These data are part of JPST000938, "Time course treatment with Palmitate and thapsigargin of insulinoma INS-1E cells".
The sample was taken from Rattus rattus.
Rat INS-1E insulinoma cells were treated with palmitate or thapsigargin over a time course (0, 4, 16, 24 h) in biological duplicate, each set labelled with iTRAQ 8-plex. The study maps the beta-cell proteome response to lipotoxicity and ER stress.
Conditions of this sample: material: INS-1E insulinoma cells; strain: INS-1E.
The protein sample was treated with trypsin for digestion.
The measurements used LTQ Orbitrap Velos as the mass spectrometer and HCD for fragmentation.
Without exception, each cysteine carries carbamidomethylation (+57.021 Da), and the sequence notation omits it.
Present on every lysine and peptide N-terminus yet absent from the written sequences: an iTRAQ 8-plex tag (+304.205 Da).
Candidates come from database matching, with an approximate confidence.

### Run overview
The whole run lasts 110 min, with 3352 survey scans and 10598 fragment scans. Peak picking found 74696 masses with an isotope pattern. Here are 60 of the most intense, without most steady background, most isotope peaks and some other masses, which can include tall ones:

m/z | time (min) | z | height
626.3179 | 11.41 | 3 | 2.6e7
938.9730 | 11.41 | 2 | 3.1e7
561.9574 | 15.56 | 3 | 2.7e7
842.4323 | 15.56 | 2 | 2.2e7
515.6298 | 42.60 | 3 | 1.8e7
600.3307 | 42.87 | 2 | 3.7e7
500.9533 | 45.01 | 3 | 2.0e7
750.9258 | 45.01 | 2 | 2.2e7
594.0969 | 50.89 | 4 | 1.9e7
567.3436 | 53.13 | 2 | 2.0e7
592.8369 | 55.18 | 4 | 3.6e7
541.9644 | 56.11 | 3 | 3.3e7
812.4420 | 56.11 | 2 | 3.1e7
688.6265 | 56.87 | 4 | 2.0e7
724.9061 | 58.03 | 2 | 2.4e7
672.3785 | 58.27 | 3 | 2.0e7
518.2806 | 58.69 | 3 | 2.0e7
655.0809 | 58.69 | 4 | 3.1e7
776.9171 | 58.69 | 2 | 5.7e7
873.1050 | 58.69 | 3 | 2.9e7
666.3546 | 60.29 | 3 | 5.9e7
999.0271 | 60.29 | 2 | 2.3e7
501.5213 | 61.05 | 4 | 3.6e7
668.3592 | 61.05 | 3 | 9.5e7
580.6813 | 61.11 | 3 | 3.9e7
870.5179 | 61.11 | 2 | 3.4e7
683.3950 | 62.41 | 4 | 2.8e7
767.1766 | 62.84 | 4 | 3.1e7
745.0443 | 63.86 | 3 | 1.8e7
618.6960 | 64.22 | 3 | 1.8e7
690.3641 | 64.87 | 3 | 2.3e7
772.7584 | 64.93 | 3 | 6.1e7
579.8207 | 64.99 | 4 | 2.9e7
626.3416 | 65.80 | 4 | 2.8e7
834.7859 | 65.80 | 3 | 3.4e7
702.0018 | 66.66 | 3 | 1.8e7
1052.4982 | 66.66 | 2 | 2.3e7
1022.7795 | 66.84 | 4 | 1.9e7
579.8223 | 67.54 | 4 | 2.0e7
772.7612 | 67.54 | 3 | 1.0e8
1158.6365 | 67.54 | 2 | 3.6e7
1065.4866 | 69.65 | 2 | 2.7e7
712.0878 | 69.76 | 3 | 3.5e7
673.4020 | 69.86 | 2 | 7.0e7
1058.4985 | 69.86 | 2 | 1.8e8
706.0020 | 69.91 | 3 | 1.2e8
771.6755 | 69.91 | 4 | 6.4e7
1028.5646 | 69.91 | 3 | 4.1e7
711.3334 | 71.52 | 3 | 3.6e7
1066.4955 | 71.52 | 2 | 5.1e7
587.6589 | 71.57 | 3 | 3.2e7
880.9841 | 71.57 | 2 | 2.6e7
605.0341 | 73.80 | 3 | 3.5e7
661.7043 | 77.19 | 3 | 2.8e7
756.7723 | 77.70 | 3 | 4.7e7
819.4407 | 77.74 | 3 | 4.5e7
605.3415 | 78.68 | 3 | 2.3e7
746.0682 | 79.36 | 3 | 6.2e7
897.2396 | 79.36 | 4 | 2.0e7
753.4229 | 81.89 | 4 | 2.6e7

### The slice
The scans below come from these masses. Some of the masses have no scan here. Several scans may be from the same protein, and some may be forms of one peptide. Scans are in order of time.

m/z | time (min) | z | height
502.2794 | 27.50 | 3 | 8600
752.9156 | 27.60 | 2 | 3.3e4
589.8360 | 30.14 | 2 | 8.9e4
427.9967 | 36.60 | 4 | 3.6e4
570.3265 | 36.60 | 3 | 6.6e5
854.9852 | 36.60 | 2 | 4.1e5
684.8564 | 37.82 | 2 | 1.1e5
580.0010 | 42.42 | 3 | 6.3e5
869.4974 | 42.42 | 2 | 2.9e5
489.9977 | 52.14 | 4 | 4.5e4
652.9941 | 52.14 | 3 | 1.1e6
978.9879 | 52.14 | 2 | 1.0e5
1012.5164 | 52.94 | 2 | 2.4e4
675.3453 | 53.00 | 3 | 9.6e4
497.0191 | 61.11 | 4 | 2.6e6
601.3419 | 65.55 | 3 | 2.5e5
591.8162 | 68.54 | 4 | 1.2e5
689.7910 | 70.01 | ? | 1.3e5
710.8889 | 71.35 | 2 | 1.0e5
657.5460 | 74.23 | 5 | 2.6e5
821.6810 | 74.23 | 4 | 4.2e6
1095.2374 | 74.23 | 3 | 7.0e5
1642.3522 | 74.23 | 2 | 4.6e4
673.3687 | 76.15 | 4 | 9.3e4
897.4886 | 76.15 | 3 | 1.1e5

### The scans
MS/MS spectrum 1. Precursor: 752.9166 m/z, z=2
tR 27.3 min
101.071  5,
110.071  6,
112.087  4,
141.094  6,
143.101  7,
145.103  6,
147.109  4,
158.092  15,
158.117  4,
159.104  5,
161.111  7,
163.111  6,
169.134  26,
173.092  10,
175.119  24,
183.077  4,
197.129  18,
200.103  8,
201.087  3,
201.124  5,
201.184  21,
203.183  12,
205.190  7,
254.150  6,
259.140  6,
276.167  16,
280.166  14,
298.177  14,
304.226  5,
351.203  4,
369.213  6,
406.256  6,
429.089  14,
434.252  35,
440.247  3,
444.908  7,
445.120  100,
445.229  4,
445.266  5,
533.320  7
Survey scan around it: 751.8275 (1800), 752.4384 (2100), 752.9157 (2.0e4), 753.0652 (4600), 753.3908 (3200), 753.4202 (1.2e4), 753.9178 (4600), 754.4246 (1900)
Interpretation: EVPVTAAQETR
Conf.: 90%
Source protein: SUMO specific peptidase 1 (Senp1, A0A0G2K1R8, Rattus norvegicus)
Peaks accounted for:
* 101.071 = Imm-Q
* 112.087 = Imm-R-NH3
* 158.092 = y1-NH3
* 175.119 = y1
* 259.140 = y2-NH3
* 276.167 = y2
* 280.166 = internal PVT-H2O
* 298.177 = internal PVT
* 369.213 = internal PVTA
* 406.256 = a1
* 434.252 = b1
* 440.247 = internal PVTAA
* 533.320 = b2

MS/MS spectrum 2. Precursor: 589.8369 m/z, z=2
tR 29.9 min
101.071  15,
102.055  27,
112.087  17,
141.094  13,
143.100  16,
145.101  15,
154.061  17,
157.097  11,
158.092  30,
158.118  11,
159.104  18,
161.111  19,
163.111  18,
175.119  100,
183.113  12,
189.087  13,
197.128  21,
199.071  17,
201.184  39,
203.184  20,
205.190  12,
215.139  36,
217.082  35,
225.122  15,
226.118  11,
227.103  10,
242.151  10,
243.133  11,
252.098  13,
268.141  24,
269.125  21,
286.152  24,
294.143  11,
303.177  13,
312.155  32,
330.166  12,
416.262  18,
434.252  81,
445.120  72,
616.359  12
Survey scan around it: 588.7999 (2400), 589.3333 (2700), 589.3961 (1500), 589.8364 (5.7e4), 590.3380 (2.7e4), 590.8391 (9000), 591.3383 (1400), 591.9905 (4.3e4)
Interpretation: EISEIQR
Conf.: 90%
Other contenders: ELTDLQR, 10%
More than one peptide fits the precursor and some of the fragments.
Source protein: Ubiquitin carboxyl-terminal hydrolase (Mindy2, A0ABK0M6W4, Rattus norvegicus)
Peaks accounted for (top candidate):
* 101.071 = Imm-Q
* 102.055 = Imm-E
* 112.087 = Imm-R-NH3
* 158.092 = y1-NH3
* 175.119 = y1
* 286.152 = y2-NH3
* 303.177 = y2
* 312.155 = internal ISE-H2O
* 330.166 = internal ISE
* 416.262 = y3
* 434.252 = b1
* 616.359 = b3-H2O

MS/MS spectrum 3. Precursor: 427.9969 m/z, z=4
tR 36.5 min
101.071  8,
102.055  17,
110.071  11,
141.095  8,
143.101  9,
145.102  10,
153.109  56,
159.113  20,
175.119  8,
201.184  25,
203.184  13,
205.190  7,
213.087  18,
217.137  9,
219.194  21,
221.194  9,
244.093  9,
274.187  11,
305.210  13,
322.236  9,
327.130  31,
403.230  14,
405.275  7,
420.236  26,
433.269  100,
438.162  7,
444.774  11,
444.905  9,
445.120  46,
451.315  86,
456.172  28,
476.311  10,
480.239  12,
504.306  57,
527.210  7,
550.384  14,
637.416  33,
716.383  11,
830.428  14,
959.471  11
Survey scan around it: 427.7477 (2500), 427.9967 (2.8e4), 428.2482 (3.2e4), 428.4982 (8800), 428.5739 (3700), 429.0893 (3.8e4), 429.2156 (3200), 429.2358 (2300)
Interpretation: QAPDNEISVK
Conf.: 99%
Source protein: Cell growth-regulating nucleolar protein (Lyar, Q6AYK5, Rattus norvegicus)
Peaks accounted for:
* 101.071 = Imm-Q
* 102.055 = Imm-E
* 213.087 = internal PD
* 244.093 = internal NE
* 305.210 = whole tag
* 327.130 = internal PDN
* 405.275 = a1
* 433.269 = b1
* 451.315 = y1
* 456.172 = internal PDNE
* 476.311 = a2
* 504.306 = b2
* 550.384 = y2
* 637.416 = y3
* 716.383 = b4
* 830.428 = b5
* 959.471 = b6

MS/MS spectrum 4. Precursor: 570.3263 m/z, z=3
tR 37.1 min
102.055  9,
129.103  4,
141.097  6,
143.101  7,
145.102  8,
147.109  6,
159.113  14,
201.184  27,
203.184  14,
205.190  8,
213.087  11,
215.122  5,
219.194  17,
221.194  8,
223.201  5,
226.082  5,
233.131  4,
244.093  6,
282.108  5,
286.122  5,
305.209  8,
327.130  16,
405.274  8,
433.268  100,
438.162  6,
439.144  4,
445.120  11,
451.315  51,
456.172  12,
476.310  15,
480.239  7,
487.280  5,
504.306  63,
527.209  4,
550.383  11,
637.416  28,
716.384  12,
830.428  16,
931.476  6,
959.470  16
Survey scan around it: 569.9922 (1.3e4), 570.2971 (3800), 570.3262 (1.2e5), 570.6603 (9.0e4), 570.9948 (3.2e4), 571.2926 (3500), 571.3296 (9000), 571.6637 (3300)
Same neutral mass as scan 3, in a different charge state. The peaks in common include that scan's b1, b2, b4, b5, b6, y1, y2 and y3.
Interpretation: QAPDNEISVK
Conf.: 99%
Source protein: Cell growth-regulating nucleolar protein (Lyar, Q6AYK5, Rattus norvegicus)
Peaks accounted for:
* 102.055 = Imm-E
* 213.087 = internal PD
* 226.082 = internal NE-H2O
* 244.093 = internal NE
* 305.209 = whole tag
* 327.130 = internal PDN
* 405.274 = a1
* 433.268 = b1
* 451.315 = y1
* 456.172 = internal PDNE
* 476.310 = a2
* 487.280 = b2-NH3
* 504.306 = b2
* 550.383 = y2
* 637.416 = y3
* 716.384 = b4
* 830.428 = b5
* 931.476 = a6
* 959.470 = b6

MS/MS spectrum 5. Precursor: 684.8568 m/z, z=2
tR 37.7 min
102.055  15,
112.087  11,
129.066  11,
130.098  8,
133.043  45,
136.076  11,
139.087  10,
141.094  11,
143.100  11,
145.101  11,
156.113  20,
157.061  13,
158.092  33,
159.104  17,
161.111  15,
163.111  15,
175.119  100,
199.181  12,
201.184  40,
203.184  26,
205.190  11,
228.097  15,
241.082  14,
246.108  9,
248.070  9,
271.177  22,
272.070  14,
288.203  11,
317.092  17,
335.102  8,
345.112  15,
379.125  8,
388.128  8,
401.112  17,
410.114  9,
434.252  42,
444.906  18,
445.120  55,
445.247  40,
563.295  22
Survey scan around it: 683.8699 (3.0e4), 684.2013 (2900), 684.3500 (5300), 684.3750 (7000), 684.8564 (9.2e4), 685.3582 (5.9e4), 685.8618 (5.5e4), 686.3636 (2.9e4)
Interpretation: EECSSALLR
Conf.: 99%
Source protein: Trafficking protein particle complex subunit 10 (Trappc10, F1MAQ4, Rattus norvegicus)
Peaks accounted for:
* 102.055 = Imm-E
* 112.087 = Imm-R-NH3
* 133.043 = Imm-C(cam)
* 158.092 = y1-NH3
* 175.119 = y1
* 228.097 = internal SSA-H2O
* 246.108 = internal SSA
* 271.177 = y2-NH3
* 288.203 = y2
* 317.092 = internal CSS-H2O
* 335.102 = internal CSS
* 434.252 = b1
* 563.295 = b2

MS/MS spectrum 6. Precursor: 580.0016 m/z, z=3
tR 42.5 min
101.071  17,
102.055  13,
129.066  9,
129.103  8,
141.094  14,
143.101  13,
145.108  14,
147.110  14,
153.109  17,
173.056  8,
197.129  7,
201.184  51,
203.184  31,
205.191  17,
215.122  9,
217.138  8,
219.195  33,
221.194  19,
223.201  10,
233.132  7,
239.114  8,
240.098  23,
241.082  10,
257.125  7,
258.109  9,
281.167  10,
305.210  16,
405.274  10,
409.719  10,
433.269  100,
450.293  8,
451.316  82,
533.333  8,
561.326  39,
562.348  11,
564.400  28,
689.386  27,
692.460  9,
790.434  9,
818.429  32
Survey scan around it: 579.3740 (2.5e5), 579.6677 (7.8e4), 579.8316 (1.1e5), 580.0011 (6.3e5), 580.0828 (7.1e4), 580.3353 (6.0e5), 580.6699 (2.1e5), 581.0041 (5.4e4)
Interpretation: QQQELDGALK
Conf.: 99%
Source protein: STE20-like serine/threonine-protein kinase (Slk, O08815, Rattus norvegicus)
Peaks accounted for:
* 101.071 = Imm-Q
* 102.055 = Imm-E
* 129.066 = internal GA
* 173.056 = internal DG
* 240.098 = internal QE-H2O
* 257.125 = internal QQ
* 258.109 = internal QE
* 305.210 = whole tag
* 405.274 = a1
* 433.269 = b1
* 451.316 = y1
* 533.333 = a2
* 561.326 = b2
* 564.400 = y2
* 689.386 = b3
* 692.460 = y4
* 790.434 = a4
* 818.429 = b4

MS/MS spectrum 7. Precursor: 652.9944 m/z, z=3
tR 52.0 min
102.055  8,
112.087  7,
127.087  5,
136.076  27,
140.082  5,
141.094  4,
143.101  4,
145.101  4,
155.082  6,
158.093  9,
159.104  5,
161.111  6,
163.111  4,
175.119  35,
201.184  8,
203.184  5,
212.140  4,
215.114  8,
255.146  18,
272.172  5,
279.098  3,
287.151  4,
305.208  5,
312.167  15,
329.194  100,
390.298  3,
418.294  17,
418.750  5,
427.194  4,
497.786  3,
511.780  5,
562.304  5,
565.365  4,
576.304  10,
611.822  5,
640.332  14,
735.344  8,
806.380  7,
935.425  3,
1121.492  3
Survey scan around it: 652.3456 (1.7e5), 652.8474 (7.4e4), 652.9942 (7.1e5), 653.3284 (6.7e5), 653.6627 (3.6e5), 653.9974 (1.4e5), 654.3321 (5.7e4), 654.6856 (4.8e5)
Interpretation: IFRDGEEAGAYDGPR
Conf.: 99%
Source protein: Protein disulfide-isomerase A3 (Pdia3, P11598, Rattus norvegicus)
Peaks accounted for:
* 102.055 = Imm-E
* 112.087 = Imm-R-NH3
* 127.087 = internal GP-CO
* 136.076 = Imm-Y
* 155.082 = internal GP
* 158.093 = y1-NH3
* 175.119 = y1
* 255.146 = y2-NH3
* 272.172 = y2
* 279.098 = internal YD
* 305.208 = whole tag
* 312.167 = y3-NH3
* 329.194 = y3
* 390.298 = a1
* 418.294 = b1
* 418.750 = b4^2+
* 427.194 = y4-NH3
* 511.780 = b6^2+
* 565.365 = b2
* 576.304 = b7^2+
* 611.822 = b8^2+
* 640.332 = b9^2+
* 735.344 = y7
* 806.380 = y8
* 935.425 = y9
* 1121.492 = y11

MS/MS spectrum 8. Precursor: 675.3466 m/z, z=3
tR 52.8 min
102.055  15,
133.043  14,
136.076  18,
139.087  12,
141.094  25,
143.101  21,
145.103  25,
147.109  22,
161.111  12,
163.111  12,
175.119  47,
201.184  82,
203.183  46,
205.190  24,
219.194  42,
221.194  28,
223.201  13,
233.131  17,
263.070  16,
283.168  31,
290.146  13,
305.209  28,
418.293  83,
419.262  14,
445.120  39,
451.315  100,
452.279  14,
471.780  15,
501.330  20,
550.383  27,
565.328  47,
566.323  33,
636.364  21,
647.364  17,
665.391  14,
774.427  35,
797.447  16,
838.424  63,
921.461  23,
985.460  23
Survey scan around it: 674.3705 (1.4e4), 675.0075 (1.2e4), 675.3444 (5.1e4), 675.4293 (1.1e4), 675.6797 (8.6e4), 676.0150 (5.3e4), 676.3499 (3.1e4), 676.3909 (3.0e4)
Interpretation: LM[+15.9949]ASDM[+15.9949]IESCVK
Conf.: 99%
Source protein: Calcium-dependent secretion activator 1 (Cadps, Q62717, Rattus norvegicus)
Peaks accounted for:
* 102.055 = Imm-E
* 133.043 = Imm-C(cam)
* 305.209 = whole tag
* 418.293 = b1
* 451.315 = y1
* 501.330 = b2-CH4SO
* 550.383 = y2
* 565.328 = b2
* 566.323 = b2 isotope
* 636.364 = b3
* 774.427 = b5-CH4SO
* 797.447 = y4
* 838.424 = b5
* 921.461 = b6-CH4SO
* 985.460 = b6

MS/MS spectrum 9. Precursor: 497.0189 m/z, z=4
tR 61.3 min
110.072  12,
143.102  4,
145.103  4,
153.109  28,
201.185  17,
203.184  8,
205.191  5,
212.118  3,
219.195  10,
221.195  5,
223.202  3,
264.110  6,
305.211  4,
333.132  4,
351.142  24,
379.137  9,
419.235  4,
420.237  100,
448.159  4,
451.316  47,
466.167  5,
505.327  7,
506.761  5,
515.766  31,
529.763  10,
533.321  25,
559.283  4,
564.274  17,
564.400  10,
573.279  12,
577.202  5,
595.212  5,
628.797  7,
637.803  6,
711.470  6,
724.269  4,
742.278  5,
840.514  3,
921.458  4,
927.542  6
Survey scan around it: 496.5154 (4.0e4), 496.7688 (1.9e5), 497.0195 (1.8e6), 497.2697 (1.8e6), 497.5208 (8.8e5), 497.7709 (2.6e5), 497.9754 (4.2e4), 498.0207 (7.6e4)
Interpretation: DLFSD[-18.0106]GHSEFLK
Conf.: 45%
Other contenders: DLFS[-18.0106]DGHSEFLK, 45%
Too few site-determining ions to place the modification firmly.
Source protein: Protein disulfide-isomerase A3 (Pdia3, P11598, Rattus norvegicus)
Peaks accounted for (top candidate):
* 110.072 = Imm-H
* 305.211 = whole tag
* 379.137 = internal SD[-18.0106]GH
* 420.237 = b1
* 451.316 = y1
* 505.327 = a2
* 529.763 = b7^2+
* 533.321 = b2
* 564.274 = b8-H2O^2+
* 564.400 = y2
* 573.279 = b8^2+
* 628.797 = b9-H2O^2+
* 637.803 = b9^2+
* 711.470 = y3
* 840.514 = y4
* 921.458 = b6
* 927.542 = y5

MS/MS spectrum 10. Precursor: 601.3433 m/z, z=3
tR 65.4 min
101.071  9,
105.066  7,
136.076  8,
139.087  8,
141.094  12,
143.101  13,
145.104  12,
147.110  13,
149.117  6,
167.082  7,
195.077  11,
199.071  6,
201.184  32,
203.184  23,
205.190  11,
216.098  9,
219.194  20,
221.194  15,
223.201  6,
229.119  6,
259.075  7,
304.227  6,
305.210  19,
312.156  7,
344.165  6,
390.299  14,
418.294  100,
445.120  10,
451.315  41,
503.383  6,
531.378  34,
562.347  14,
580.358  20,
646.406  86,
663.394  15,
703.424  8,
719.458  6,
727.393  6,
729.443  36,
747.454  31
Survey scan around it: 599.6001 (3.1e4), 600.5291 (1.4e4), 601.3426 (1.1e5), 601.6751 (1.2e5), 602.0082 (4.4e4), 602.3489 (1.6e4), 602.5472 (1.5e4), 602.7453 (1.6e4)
Interpretation: LLDTLSQM[+15.9949]EK
Conf.: 99%
Source protein: Two pore calcium channel protein 1 (Tpcn1, Q9WTN5, Rattus norvegicus)
Peaks accounted for:
* 101.071 = Imm-Q
* 216.098 = internal SQ
* 229.119 = internal LD
* 305.210 = whole tag
* 390.299 = a1
* 418.294 = b1
* 451.315 = y1
* 503.383 = a2
* 531.378 = b2
* 562.347 = y2-H2O
* 580.358 = y2
* 646.406 = b3
* 663.394 = y3-CH4SO
* 719.458 = a4
* 727.393 = y3
* 729.443 = b4-H2O
* 747.454 = b4

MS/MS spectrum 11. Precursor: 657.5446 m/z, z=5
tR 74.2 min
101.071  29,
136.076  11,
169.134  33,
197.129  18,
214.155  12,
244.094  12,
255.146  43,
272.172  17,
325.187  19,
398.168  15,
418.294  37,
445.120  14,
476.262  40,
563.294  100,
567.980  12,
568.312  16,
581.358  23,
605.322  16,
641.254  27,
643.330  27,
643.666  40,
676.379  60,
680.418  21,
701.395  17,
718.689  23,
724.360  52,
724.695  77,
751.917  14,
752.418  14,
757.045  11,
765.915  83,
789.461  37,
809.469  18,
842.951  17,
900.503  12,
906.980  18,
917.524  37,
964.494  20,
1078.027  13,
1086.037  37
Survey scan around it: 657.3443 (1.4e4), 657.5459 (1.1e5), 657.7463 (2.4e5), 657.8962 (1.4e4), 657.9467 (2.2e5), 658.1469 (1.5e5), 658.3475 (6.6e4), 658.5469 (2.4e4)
Interpretation: LYVELHRGEEPGQDQDPVQLLSGFPR
Conf.: 99%
Source protein: UBX domain-containing protein 1 (Ubxn1, Q499N6, Rattus norvegicus)
Peaks accounted for:
* 101.071 = Imm-Q
* 136.076 = Imm-Y
* 169.134 = internal PV-CO
* 197.129 = internal PV
* 244.094 = internal QD
* 255.146 = y2-NH3
* 272.172 = y2
* 325.187 = internal PVQ
* 398.168 = internal PGQD
* 418.294 = b1
* 476.262 = y4
* 563.294 = y5
* 581.358 = b2
* 641.254 = internal PGQDQD
* 643.330 = b14^3+
* 643.666 = b14^3+ isotope
* 676.379 = y6
* 701.395 = b9^2+
* 724.360 = b16^3+
* 724.695 = b16^3+ isotope
* 765.915 = b10^2+
* 789.461 = y7
* 809.469 = b4
* 842.951 = b12^2+
* 906.980 = b13^2+
* 917.524 = y8
* 964.494 = b14^2+
* 1086.037 = b16^2+

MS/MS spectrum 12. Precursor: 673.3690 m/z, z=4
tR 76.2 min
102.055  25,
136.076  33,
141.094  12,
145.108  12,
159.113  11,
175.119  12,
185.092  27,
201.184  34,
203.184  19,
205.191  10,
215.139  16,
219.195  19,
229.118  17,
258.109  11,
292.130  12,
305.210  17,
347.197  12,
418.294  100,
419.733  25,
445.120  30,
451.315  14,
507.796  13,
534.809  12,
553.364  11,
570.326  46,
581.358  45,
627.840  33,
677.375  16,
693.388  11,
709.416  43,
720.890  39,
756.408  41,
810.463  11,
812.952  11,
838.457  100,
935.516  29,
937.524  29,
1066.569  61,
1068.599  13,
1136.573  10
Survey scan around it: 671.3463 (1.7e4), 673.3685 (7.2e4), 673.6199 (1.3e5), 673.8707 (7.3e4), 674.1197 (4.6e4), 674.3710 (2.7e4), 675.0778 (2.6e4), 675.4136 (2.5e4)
Interpretation: LYQEVEIASVDAFQGREK
Conf.: 99%
Source protein: Regulator of nonsense transcripts 1 (Upf1, A0A0U1RS25, Rattus norvegicus)
Peaks accounted for:
* 102.055 = Imm-E
* 136.076 = Imm-Y
* 229.118 = internal EV
* 258.109 = internal QE
* 292.130 = internal YQ
* 305.210 = whole tag
* 418.294 = b1
* 451.315 = y1
* 534.809 = y6^2+
* 553.364 = a2
* 570.326 = y7^2+
* 581.358 = b2
* 627.840 = y8^2+
* 677.375 = y9^2+
* 709.416 = b3
* 720.890 = y10^2+
* 756.408 = y11^2+
* 810.463 = a4
* 812.952 = y12^2+
* 838.457 = b4
* 937.524 = b5
* 1066.569 = b6
* 1068.599 = y6

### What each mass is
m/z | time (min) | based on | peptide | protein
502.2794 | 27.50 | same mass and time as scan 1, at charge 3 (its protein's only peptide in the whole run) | EVPVTAAQETR | Senp1 (rests on one peptide)
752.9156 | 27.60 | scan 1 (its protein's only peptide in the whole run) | EVPVTAAQETR | Senp1 (rests on one peptide)
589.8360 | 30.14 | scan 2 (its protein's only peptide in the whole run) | EISEIQR | Mindy2 (rests on one peptide)
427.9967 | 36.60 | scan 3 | QAPDNEISVK | Lyar
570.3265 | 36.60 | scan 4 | QAPDNEISVK | Lyar
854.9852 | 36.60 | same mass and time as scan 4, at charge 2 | QAPDNEISVK | Lyar
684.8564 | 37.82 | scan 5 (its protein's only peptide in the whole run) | EECSSALLR | Trappc10 (rests on one peptide)
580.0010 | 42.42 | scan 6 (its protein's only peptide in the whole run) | QQQELDGALK | Slk (rests on one peptide)
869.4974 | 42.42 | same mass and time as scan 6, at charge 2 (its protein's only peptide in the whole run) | QQQELDGALK | Slk (rests on one peptide)
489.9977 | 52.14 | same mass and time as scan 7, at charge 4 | IFRDGEEAGAYDGPR | Pdia3
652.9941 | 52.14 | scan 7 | IFRDGEEAGAYDGPR | Pdia3
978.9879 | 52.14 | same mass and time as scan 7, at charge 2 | IFRDGEEAGAYDGPR | Pdia3
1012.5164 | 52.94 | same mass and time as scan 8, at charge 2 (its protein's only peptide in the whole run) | LM[+15.9949]ASDM[+15.9949]IESCVK | Cadps (rests on one peptide)
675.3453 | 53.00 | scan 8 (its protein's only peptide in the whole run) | LM[+15.9949]ASDM[+15.9949]IESCVK | Cadps (rests on one peptide)
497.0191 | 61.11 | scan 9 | DLFSD[-18.0106]GHSEFLK (site uncertain) | Pdia3
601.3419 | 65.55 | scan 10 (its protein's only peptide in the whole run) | LLDTLSQM[+15.9949]EK | Tpcn1 (rests on one peptide)
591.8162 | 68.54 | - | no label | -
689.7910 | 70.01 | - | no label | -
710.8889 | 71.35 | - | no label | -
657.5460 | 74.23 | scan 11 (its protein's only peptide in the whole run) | LYVELHRGEEPGQDQDPVQLLSGFPR | Ubxn1 (rests on one peptide)
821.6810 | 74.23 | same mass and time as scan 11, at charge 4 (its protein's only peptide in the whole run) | LYVELHRGEEPGQDQDPVQLLSGFPR | Ubxn1 (rests on one peptide)
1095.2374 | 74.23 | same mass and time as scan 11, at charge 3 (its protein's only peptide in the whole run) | LYVELHRGEEPGQDQDPVQLLSGFPR | Ubxn1 (rests on one peptide)
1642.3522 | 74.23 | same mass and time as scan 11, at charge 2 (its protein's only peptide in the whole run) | LYVELHRGEEPGQDQDPVQLLSGFPR | Ubxn1 (rests on one peptide)
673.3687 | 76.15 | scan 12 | LYQEVEIASVDAFQGREK | Upf1
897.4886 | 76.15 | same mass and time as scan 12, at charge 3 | LYQEVEIASVDAFQGREK | Upf1

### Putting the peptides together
- Scans 7 and 9: 2 peptides of Protein disulfide-isomerase A3 (Pdia3, P11598, Rattus norvegicus). These scans cover residues 105-119 and 162-173 of its 505 residues.